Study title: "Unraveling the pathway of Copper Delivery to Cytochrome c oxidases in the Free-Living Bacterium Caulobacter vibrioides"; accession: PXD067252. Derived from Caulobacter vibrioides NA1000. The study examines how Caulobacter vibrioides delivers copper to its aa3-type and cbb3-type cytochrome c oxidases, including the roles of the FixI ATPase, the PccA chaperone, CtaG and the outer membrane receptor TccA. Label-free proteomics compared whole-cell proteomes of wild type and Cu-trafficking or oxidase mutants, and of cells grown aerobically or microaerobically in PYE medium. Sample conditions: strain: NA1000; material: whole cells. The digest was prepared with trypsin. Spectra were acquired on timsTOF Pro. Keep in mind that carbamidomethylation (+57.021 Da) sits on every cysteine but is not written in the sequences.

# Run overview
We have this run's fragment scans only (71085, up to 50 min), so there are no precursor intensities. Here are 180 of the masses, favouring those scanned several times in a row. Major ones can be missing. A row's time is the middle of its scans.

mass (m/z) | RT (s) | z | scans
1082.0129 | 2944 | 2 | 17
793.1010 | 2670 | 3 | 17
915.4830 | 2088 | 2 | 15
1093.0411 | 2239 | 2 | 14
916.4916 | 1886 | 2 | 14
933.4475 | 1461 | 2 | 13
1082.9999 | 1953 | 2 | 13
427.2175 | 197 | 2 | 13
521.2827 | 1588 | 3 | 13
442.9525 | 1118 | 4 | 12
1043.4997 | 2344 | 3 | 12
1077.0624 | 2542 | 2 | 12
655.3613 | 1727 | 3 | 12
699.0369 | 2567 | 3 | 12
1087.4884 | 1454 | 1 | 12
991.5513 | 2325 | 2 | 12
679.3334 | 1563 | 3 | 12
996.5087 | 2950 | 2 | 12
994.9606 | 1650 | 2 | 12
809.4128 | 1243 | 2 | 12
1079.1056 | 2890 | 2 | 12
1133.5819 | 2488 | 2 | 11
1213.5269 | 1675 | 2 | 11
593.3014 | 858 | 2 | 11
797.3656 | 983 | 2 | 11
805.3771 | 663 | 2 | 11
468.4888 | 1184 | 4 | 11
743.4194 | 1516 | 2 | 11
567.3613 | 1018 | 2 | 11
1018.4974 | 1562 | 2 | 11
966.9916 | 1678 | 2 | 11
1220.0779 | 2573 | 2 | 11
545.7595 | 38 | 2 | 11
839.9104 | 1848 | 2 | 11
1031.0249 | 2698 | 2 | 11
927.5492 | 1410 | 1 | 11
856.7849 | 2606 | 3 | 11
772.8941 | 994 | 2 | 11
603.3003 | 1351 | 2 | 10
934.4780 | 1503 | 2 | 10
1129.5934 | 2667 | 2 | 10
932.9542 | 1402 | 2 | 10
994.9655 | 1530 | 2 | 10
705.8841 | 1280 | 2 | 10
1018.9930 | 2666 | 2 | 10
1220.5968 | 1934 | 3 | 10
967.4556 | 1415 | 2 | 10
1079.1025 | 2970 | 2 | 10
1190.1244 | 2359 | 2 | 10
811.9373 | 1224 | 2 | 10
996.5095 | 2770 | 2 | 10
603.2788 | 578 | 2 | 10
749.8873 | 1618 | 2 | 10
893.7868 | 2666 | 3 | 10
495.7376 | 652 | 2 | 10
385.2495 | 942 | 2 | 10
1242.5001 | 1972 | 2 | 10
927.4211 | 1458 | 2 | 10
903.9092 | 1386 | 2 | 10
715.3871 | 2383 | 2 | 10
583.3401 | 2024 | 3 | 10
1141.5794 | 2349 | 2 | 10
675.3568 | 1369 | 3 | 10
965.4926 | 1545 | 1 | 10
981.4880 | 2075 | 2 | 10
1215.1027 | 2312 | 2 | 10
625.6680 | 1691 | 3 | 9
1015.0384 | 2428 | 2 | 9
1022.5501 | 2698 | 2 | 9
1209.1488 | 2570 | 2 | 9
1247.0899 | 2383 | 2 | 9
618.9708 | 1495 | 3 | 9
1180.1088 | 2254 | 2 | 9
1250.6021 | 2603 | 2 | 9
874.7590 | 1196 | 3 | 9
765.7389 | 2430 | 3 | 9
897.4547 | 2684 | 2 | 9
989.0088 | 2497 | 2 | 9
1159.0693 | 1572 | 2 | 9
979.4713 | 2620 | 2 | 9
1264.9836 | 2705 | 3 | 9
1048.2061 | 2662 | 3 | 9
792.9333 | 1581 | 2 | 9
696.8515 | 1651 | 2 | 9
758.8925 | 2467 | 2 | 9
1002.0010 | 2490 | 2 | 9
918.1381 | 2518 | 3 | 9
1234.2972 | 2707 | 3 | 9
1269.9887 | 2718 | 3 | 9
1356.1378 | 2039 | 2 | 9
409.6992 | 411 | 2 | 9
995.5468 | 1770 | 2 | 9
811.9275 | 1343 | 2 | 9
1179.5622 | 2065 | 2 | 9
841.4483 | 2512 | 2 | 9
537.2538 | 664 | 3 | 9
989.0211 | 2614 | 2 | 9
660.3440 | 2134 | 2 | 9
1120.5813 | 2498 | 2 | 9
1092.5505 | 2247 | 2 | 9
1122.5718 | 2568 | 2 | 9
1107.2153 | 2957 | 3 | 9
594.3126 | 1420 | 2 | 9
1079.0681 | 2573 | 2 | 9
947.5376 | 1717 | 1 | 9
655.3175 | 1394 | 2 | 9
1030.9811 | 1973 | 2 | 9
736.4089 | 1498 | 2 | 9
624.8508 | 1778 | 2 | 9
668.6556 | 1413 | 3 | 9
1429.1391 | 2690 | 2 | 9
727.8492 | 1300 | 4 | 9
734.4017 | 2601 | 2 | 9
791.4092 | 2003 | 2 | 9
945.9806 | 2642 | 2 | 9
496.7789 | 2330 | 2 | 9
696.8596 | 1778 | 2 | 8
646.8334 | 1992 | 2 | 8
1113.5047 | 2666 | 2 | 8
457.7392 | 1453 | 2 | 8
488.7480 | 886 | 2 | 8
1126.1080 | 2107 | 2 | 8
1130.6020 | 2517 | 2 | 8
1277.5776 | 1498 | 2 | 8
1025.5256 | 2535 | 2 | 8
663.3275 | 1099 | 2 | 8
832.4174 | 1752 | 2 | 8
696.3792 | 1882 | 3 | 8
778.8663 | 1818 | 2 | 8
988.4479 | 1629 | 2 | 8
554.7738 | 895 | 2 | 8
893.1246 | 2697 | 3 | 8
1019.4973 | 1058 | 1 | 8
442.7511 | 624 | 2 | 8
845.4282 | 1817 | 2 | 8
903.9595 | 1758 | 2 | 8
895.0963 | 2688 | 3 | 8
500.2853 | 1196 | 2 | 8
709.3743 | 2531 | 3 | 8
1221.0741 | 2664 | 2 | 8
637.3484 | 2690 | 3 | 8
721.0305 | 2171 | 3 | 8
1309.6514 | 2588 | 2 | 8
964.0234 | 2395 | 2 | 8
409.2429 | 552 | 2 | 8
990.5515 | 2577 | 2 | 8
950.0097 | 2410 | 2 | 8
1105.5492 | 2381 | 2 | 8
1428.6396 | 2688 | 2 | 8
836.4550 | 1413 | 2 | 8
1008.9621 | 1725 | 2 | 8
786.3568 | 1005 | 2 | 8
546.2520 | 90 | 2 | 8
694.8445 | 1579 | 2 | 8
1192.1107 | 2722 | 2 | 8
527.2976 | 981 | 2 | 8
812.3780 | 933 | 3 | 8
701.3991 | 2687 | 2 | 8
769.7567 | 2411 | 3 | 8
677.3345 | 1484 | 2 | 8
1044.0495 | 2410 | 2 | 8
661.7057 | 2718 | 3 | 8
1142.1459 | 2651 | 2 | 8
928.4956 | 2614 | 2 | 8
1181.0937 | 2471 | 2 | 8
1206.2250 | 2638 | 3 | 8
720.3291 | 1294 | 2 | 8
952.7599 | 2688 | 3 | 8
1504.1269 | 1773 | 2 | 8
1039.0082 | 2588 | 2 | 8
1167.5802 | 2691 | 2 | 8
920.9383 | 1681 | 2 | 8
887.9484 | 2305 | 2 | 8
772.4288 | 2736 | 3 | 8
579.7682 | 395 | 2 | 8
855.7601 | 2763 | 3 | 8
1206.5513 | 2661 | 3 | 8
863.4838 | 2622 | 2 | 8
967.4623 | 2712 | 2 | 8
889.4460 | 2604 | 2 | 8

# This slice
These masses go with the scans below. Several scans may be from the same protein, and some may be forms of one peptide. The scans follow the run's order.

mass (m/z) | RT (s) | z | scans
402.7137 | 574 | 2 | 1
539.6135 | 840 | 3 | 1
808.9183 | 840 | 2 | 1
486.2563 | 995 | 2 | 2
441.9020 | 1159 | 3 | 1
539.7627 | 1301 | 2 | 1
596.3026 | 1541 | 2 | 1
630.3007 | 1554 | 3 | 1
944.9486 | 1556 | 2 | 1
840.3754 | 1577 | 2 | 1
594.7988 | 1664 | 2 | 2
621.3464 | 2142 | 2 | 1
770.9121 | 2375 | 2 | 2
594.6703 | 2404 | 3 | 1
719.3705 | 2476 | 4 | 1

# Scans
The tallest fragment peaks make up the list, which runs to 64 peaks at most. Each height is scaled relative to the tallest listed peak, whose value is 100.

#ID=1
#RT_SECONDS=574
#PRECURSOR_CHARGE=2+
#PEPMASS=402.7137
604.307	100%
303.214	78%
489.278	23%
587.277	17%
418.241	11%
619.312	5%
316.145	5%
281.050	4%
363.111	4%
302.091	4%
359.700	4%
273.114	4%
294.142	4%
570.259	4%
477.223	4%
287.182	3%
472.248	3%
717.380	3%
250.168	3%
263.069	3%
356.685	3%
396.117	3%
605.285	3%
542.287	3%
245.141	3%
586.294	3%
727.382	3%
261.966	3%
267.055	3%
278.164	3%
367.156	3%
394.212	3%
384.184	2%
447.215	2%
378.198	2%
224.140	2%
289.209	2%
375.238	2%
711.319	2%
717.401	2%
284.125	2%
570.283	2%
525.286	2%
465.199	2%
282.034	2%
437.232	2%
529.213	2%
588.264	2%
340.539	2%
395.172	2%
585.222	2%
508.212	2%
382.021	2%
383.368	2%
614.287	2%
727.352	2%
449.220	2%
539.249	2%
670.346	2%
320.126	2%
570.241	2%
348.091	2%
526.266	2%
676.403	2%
Match: SLDADKR (confidence 0.98)
Source protein: Beta-glucosidase (CCNA_01019, A0A0H3C8F1)
Ion assignments: 303.214 y2 +KR, 418.241 y3 +D, 489.278 y4 +A, 245.141 y4 2+, 604.307 y5 +D, 717.380 y6 +L, 316.145 b3 +SLD, 472.248 y4-NH3, 586.294 y5-H2O, 587.277 y5-NH3, 294.142 y5-NH3 2+

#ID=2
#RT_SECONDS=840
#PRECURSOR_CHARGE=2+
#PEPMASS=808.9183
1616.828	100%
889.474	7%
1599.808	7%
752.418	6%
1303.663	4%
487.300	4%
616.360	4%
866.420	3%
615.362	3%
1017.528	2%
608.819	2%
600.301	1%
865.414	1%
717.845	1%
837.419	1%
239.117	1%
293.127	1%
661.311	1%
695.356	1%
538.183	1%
Match: LAESAQQHHQAQLR (confidence 0.99)
Source protein: histidine kinase (CCNA_03272, A0A0H3CB79)
Ion assignments: 487.300 y4, 615.362 y5 +Q, 752.418 y6 +H, 889.474 y7 +H, 1017.528 y8 +Q, 608.819 y10 2+ +AQ, 1303.663 y11 +S, 600.301 b6, 865.414 b8 +QH, 837.419 a8, 1616.828 prec

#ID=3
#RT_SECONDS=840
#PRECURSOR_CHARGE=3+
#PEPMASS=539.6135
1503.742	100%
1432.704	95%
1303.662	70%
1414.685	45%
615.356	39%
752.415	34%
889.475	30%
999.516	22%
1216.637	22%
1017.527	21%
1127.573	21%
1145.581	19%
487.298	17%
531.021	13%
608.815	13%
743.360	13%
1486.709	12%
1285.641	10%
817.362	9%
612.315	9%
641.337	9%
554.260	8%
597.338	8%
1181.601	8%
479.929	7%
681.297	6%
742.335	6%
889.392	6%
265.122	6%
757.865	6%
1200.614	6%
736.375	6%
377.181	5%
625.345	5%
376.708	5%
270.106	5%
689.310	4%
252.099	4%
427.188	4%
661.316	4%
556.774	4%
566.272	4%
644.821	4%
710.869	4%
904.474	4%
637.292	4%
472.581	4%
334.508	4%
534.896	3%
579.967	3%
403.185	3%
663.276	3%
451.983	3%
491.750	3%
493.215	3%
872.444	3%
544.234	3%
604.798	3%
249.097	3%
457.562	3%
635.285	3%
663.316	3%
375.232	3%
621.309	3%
The same neutral mass as scan 2, at another charge and at about the same time. The peaks in common include scan 2's y4, y5, y6, y7, y8, y10 2+ and y11.
Match: LAESAQQHHQAQLR (confidence 0.99)
Source protein: histidine kinase (CCNA_03272, A0A0H3CB79)
Ion assignments: 487.298 y4, 615.356 y5 +Q, 752.415 y6 +H, 376.708 y6 2+, 889.475 y7 +H, 1017.527 y8 +Q, 1145.581 y9 +Q, 1216.637 y10 +A, 608.815 y10 2+, 1303.662 y11 +S, 1432.704 y12 +E, 1503.742 y13 +A, 872.444 y7-NH3, 1285.641 y11-H2O, 1414.685 y12-H2O, 1486.709 y13-NH3, 743.360 y13-H2O 2+, 403.185 int(QHH)

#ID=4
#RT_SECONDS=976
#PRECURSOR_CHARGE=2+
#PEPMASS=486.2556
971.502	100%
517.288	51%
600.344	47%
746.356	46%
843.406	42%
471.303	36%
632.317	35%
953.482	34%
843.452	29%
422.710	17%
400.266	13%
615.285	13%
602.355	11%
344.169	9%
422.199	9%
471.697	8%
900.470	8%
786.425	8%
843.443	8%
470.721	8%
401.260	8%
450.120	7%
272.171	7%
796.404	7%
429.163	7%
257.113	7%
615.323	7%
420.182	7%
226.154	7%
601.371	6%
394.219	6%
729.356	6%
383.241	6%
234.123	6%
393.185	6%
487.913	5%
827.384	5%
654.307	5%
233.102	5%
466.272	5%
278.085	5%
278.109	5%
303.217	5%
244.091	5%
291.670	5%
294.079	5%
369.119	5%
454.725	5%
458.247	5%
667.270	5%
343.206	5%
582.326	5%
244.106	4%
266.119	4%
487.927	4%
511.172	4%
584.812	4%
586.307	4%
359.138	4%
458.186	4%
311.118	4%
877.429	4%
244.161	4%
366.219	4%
Match: AGGWEAPKR (confidence 0.99)
Source protein: Beta-glucosidase (CCNA_01019, A0A0H3C8F1)
Ion assignments: 303.217 y2 +KR, 400.266 y3 +P, 471.303 y4 +A, 600.344 y5 +E, 786.425 y6 +W, 843.443 y7 +G, 900.470 y8 +G, 383.241 y3-NH3, 291.670 y5-H2O 2+, 971.502 prec

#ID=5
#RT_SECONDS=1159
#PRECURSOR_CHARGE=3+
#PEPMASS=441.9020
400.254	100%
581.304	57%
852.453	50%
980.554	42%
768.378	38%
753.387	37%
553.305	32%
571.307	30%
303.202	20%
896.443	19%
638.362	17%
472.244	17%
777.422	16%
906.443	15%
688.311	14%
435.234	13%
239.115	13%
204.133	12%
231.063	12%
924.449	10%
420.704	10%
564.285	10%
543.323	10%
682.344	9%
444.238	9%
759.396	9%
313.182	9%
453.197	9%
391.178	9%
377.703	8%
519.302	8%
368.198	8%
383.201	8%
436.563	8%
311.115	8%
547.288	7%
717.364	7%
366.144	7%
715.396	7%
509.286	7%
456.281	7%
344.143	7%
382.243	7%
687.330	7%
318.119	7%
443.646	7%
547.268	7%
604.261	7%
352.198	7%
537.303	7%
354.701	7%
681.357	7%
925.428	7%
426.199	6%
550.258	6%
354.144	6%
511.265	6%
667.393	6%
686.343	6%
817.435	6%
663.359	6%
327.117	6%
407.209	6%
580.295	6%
Match: DDIKVDTHPVGK (confidence 0.99)
Source protein: Hpt domain-containing protein (CCNA_01278, A0A0H3C6Y4)
Ion assignments: 204.133 y2 +GK, 303.202 y3 +V, 400.254 y4 +P, 638.362 y6 +TH, 753.387 y7 +D, 852.453 y8 +V, 980.554 y9 +K, 231.063 b2 +DD, 344.143 b3 +I, 472.244 b4 +K, 571.307 b5 +V, 686.343 b6 +D, 924.449 b8 +TH, 382.243 y4-H2O, 368.198 y7-H2O 2+, 553.305 b5-H2O, 906.443 b8-H2O, 580.295 b11-H2O 2+, 896.443 a8, 239.115 int(TH), 435.234 int(THPV), 456.281 int(DIKV)

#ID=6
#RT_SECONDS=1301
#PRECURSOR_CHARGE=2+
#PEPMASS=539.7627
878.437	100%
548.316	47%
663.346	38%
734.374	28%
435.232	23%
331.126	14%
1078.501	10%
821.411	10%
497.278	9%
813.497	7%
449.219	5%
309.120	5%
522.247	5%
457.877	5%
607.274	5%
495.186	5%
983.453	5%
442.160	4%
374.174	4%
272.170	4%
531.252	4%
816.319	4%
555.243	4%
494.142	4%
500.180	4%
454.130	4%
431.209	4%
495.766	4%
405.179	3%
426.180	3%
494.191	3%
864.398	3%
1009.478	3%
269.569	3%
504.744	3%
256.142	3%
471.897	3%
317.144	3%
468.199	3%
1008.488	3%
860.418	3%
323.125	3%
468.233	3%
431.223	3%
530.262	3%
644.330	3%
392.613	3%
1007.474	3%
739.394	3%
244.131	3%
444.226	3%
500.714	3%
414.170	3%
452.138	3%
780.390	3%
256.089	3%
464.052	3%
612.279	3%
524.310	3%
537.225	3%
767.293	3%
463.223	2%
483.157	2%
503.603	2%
Match: AEGSADIYPR (confidence 0.99)
Source protein: 3'(2'),5'-bisphosphate nucleotidase CysQ (cysQ, A0A0H3CCK9)
Ion assignments: 272.170 y2 +PR, 435.232 y3 +Y, 548.316 y4 +I, 663.346 y5 +D, 734.374 y6 +A, 821.411 y7 +S, 878.437 y8 +G, 1007.474 y9 +E, 860.418 y8-H2O, 431.209 y8-NH3 2+, 531.252 prec-NH3 2+

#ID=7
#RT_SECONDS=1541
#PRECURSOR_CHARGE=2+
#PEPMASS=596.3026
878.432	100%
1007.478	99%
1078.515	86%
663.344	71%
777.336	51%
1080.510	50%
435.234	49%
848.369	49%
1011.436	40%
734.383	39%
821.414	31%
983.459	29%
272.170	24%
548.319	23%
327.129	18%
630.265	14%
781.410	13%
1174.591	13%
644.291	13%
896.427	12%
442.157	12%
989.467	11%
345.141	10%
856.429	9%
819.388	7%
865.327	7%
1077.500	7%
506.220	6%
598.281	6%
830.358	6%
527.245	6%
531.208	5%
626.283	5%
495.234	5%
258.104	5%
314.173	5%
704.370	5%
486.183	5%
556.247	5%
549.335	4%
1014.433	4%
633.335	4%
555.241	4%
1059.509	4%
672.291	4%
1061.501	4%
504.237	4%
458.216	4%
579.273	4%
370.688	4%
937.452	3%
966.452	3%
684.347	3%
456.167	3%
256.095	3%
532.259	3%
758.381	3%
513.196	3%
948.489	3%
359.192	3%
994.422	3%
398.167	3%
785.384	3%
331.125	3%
Compared with scan 6, the neutral mass is about 113.08 Da heavier. The peaks in common include scan 6's y2, y3, y4, y5, y6, y7, y8 and y9.
Match: IAEGSADIYPR (confidence 0.99)
Source protein: 3'(2'),5'-bisphosphate nucleotidase CysQ (cysQ, A0A0H3CCK9)
Ion assignments: 272.170 y2 +PR, 435.234 y3 +Y, 548.319 y4 +I, 663.344 y5 +D, 734.383 y6 +A, 821.414 y7 +S, 878.432 y8 +G, 1007.478 y9 +E, 504.237 y9 2+, 1078.515 y10 +A, 314.173 b3 +IAE, 644.291 b7, 989.467 y9-H2O, 495.234 y9-H2O 2+, 626.283 b7-H2O, 331.125 int(GSAD), 345.141 int(AEGS)

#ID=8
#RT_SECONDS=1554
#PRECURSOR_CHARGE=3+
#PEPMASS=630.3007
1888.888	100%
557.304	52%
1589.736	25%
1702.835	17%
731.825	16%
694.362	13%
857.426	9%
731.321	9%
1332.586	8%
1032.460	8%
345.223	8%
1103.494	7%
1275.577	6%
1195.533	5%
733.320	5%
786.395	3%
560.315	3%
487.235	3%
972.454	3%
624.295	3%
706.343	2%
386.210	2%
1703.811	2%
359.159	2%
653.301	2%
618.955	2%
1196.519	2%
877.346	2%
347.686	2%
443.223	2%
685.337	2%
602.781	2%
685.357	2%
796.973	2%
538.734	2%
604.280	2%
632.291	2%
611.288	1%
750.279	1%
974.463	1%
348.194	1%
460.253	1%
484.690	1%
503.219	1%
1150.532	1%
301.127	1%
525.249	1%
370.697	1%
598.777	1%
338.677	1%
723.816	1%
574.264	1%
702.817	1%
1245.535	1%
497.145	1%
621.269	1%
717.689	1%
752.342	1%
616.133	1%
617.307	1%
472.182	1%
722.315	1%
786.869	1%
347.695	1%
Match: GELKGEATMDYHPDGLR (confidence 0.99)
Source protein: histidine kinase (CCNA_03272, A0A0H3CB79)
Ion assignments: 345.223 y3 +GLR, 460.253 y4 +D, 557.304 y5 +P, 694.362 y6 +H, 347.686 y6 2+, 857.426 y7 +Y, 972.454 y8 +D, 1103.494 y9 +M, 602.781 y10 2+ +T, 1275.577 y11 +A, 702.817 y12 2+ +E, 731.321 y13 2+ +G, 1589.736 y14 +K, 1702.835 y15 +L, 611.288 y16 3+ +E, 685.357 b7, 786.395 b8 +T, 1032.460 b10 +MD, 1195.533 b11 +Y, 1332.586 b12 +H, 443.223 y4-NH3, 338.677 y6-H2O 2+, 722.315 y13-H2O 2+, 786.869 y14-NH3 2+, 624.295 prec-H2O 3+, 1888.888 prec, 301.127 int(YH)

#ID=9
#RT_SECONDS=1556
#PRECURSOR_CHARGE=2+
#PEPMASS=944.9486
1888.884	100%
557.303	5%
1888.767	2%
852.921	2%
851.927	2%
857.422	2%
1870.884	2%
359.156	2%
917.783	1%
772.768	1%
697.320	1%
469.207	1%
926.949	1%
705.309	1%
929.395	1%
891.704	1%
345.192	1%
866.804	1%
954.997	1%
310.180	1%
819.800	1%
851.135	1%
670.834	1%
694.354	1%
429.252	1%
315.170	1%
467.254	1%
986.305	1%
The same neutral mass as scan 8, in a different charge state and at about the same time. Recurring here: that scan's y5, y6 and y7.
Match: GELKGEATMDYHPDGLR (confidence 0.90)
Source protein: histidine kinase (CCNA_03272, A0A0H3CB79)
Ion assignments: 557.303 y5, 694.354 y6 +H, 857.422 y7 +Y, 851.927 y15 2+, 467.254 b5-H2O, 1888.884 prec

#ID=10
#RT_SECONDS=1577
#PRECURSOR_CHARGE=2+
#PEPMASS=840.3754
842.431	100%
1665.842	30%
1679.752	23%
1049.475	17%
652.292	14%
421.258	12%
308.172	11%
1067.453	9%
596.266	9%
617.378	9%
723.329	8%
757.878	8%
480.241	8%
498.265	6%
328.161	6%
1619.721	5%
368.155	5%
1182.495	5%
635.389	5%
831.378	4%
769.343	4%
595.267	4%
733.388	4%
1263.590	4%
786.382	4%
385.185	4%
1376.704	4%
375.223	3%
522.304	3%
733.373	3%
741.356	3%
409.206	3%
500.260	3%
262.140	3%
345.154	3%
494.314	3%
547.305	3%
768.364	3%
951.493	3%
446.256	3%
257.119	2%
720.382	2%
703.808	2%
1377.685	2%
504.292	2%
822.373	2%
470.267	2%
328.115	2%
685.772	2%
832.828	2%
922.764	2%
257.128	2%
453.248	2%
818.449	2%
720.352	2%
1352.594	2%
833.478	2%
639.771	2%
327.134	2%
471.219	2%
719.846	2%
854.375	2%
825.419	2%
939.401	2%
Match: AANAGLDQESAGDAFDK (confidence 0.99)
Source protein: Beta-glucosidase (CCNA_01019, A0A0H3C8F1)
Ion assignments: 262.140 y2 +DK, 409.206 y3 +F, 480.241 y4 +A, 595.267 y5 +D, 652.292 y6 +G, 723.329 y7 +A, 939.401 y9 +ES, 1067.453 y10 +Q, 1182.495 y11 +D, 1352.594 y13 +GL, 769.343 y15 2+ +NA, 257.128 b3 +AAN, 328.161 b4 +A, 385.185 b5 +G, 498.265 b6 +L, 741.356 b8 +DQ, 639.771 y12-NH3 2+, 703.808 y14-NH3 2+, 368.155 b5-NH3, 596.266 b7-NH3, 470.267 a6, 831.378 prec-H2O 2+, 1679.752 prec

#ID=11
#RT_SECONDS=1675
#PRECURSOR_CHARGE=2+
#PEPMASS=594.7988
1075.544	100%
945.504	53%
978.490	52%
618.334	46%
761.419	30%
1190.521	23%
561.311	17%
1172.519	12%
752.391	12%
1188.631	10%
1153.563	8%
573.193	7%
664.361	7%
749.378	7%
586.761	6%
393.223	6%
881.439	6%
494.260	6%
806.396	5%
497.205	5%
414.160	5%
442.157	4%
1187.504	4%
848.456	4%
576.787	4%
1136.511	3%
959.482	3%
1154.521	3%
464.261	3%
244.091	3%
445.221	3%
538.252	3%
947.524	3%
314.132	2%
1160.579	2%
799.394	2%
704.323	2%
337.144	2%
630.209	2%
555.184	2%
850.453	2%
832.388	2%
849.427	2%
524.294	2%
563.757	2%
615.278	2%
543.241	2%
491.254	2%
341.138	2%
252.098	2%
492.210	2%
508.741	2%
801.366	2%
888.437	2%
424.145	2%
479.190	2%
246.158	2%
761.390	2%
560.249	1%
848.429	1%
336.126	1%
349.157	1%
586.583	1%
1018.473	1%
Match: NEPSPAVAFEK (confidence 0.99)
Source protein: histidine kinase (CCNA_03272, A0A0H3CB79)
Ion assignments: 494.260 y4, 664.361 y6 +AV, 761.419 y7 +P, 848.456 y8 +S, 945.504 y9 +P, 244.091 b2 +NE
Likely also present: LPPESFTAAGAK (2+), giving 752.391 y8, 881.439 y9, 978.490 y10, 1075.544 y11

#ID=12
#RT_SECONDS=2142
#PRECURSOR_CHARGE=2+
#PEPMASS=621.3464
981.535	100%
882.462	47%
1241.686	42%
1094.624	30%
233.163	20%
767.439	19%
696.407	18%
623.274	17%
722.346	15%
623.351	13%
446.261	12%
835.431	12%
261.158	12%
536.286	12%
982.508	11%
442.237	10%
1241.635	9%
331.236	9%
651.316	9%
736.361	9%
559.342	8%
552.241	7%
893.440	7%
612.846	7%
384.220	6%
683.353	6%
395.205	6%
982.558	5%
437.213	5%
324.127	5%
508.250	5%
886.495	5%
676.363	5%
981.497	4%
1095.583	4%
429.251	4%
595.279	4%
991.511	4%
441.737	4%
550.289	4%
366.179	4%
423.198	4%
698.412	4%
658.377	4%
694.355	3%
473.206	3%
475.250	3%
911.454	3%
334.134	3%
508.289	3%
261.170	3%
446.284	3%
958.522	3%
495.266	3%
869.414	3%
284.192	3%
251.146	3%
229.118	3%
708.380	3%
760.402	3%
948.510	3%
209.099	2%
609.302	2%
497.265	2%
Match: FLVDAHIDAIK (confidence 0.99)
Source protein: Hpt domain-containing protein (CCNA_01278, A0A0H3C6Y4)
Ion assignments: 331.236 y3 +AIK, 446.261 y4 +D, 559.342 y5 +I, 696.407 y6 +H, 767.439 y7 +A, 384.220 y7 2+, 882.462 y8 +D, 441.737 y8 2+, 981.535 y9 +V, 1094.624 y10 +L, 261.158 b2 +FL, 475.250 b4 +VD, 683.353 b6 +AH, 911.454 b8 +ID, 982.508 b9 +A, 1095.583 b10 +I, 893.440 b8-H2O, 233.163 a2, 612.846 prec-NH3 2+, 1241.686 prec, 229.118 int(ID), 366.179 int(HID), 423.198 int(VDAH), 437.213 int(DAHI)

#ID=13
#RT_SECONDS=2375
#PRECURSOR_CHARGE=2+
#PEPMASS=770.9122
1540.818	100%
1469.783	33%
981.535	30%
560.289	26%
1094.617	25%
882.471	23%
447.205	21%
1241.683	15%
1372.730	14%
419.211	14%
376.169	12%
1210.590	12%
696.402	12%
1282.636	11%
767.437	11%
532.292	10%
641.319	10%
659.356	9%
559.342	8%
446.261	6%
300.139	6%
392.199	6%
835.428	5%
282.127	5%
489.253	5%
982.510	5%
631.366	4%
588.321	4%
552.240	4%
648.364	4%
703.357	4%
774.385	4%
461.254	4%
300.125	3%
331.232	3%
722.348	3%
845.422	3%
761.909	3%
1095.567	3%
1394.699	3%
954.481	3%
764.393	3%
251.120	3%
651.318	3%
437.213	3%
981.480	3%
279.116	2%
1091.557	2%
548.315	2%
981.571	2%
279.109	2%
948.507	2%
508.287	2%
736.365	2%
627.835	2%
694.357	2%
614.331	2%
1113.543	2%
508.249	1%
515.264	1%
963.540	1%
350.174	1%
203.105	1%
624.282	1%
Against scan 12, this peptide measures about 299.13 Da heavier. Recurring here: scan 12's y3, y4, y5, y6, y7, y8, y9 and y10. Shifted by that mass: that scan's b2 to 560.289 (b5 here), b4 to 774.385 (b7 here), b8 to 1210.590 (b11 here), b10 to 1394.699 (b13 here).
Match: APMFLVDAHIDAIK (confidence 0.99)
Source protein: Hpt domain-containing protein (CCNA_01278, A0A0H3C6Y4)
Ion assignments: 331.232 y3 +AIK, 446.261 y4 +D, 559.342 y5 +I, 696.402 y6 +H, 767.437 y7 +A, 882.471 y8 +D, 981.535 y9 +V, 1094.617 y10 +L, 1241.683 y11 +F, 1372.730 y12 +M, 1469.783 y13 +P, 300.139 b3 +APM, 447.205 b4 +F, 560.289 b5 +L, 659.356 b6 +V, 774.385 b7 +D, 845.422 b8 +A, 1095.567 b10 +HI, 1210.590 b11 +D, 641.319 b12 2+ +A, 1394.699 b13 +I, 282.127 b3-H2O, 419.211 a4, 532.292 a5, 631.366 a6, 761.909 prec-H2O 2+, 1540.818 prec, 251.120 int(MF-CO), 279.116 int(MF), 376.169 int(PMF), 392.199 int(MFL), 437.213 int(DAHI), 489.253 int(PMFL), 588.321 int(PMFLV)

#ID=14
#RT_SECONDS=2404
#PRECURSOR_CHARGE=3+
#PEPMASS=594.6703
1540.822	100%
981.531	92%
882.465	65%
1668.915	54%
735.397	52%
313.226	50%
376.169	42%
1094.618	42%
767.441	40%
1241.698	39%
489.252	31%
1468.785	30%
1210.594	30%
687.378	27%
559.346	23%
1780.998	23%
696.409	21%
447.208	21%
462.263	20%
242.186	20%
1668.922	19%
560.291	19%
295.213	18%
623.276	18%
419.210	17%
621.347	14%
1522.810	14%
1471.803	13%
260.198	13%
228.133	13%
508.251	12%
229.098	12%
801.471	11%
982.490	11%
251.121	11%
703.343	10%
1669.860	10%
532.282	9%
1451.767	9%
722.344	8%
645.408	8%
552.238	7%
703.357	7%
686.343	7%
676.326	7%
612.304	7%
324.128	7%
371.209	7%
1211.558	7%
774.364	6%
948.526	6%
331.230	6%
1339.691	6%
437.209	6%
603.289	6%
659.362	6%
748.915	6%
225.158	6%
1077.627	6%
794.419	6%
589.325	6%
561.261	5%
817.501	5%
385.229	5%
Against scan 13, the neutral mass is about 241.18 Da heavier. Recurring here: that scan's y3, y5, y6, y7, y8, y9, y10 and y11. Shifted by that mass: that scan's b5 to 801.471 (b7 here), b11 to 1451.767 (b13 here).
Match: LKAPMFLVDAHIDAIK (confidence 0.99)
Source protein: Hpt domain-containing protein (CCNA_01278, A0A0H3C6Y4)
Ion assignments: 260.198 y2 +IK, 331.230 y3 +A, 559.346 y5 +ID, 696.409 y6 +H, 767.441 y7 +A, 882.465 y8 +D, 981.531 y9 +V, 1094.618 y10 +L, 1241.698 y11 +F, 621.347 y11 2+, 735.397 y13 2+ +PM, 1540.822 y14 +A, 1668.915 y15 +K, 242.186 b2 +LK, 313.226 b3 +A, 801.471 b7, 1451.767 b13, 1522.810 b14 +A, 225.158 b2-NH3, 295.213 b3-H2O, 324.128 int(DAH), 376.169 int(PMF), 447.208 int(APMF), 489.252 int(PMFL)

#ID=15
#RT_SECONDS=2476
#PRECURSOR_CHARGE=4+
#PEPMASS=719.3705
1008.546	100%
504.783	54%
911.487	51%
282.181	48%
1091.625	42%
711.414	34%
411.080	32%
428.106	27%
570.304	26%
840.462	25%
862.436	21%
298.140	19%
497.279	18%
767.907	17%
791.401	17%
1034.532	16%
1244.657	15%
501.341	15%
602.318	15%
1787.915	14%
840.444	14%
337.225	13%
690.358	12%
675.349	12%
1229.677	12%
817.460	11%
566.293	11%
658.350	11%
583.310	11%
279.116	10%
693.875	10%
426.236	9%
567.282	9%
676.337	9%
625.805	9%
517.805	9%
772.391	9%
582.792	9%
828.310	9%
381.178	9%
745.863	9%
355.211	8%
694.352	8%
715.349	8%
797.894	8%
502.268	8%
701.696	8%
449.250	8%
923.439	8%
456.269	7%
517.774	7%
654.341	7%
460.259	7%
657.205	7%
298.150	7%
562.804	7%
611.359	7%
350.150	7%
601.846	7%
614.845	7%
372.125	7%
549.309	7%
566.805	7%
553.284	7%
Match: AMFASGVVDHPLTGAPLAMPAETLAAHAK (confidence 0.90)
Source protein: Beta-glucosidase (CCNA_01019, A0A0H3C8F1)
Ion assignments: 355.211 y3 +HAK, 497.279 y5 +AA, 711.414 y7 +TL, 840.462 y8 +E, 911.487 y9 +A, 1008.546 y10 +P, 504.783 y10 2+, 570.304 y11 2+ +M, 350.150 b3 +AMF, 282.181 int(APL), 298.140 int(PAE), 449.250 int(HPLT), 583.310 int(PAETLA)

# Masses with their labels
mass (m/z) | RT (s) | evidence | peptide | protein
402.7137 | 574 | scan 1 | SLDADKR | Beta-glucosidase (A0A0H3C8F1)
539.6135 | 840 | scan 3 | LAESAQQHHQAQLR | histidine kinase (A0A0H3CB79)
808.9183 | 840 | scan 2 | LAESAQQHHQAQLR | histidine kinase (A0A0H3CB79)
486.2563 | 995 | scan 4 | AGGWEAPKR | Beta-glucosidase (A0A0H3C8F1)
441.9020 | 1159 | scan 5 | DDIKVDTHPVGK | Hpt domain-containing protein (A0A0H3C6Y4)
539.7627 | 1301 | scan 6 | AEGSADIYPR | cysQ
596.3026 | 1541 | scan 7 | IAEGSADIYPR | cysQ
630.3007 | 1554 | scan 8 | GELKGEATMDYHPDGLR | histidine kinase (A0A0H3CB79)
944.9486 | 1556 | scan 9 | GELKGEATMDYHPDGLR | histidine kinase (A0A0H3CB79)
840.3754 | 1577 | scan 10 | AANAGLDQESAGDAFDK | Beta-glucosidase (A0A0H3C8F1)
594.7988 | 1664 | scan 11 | NEPSPAVAFEK | histidine kinase (A0A0H3CB79)
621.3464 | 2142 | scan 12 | FLVDAHIDAIK | Hpt domain-containing protein (A0A0H3C6Y4)
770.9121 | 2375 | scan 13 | APMFLVDAHIDAIK | Hpt domain-containing protein (A0A0H3C6Y4)
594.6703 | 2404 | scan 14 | LKAPMFLVDAHIDAIK | Hpt domain-containing protein (A0A0H3C6Y4)
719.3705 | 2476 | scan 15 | AMFASGVVDHPLTGAPLAMPAETLAAHAK | Beta-glucosidase (A0A0H3C8F1)

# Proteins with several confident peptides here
- Scans 1, 4, 10 and 15: 4 peptides of Beta-glucosidase (CCNA_01019, A0A0H3C8F1). These scans cover residues 46-52, 301-317, 349-377 and 676-684 of its 758 residues.
- Scans 2, 3, 8, 9 and 11: 3 peptides of histidine kinase (CCNA_03272, A0A0H3CB79). These scans cover residues 261-274, 301-311 and 439-455 of its 473 residues.
- Scans 5, 12, 13 and 14: 4 peptides of Hpt domain-containing protein (CCNA_01278, A0A0H3C6Y4). These scans cover residues 113-128 and 133-144 of its 162 residues.
- Scans 6 and 7: 2 peptides of 3'(2'),5'-bisphosphate nucleotidase CysQ (cysQ, A0A0H3CCK9). These scans cover residues 203-213 of its 265 residues.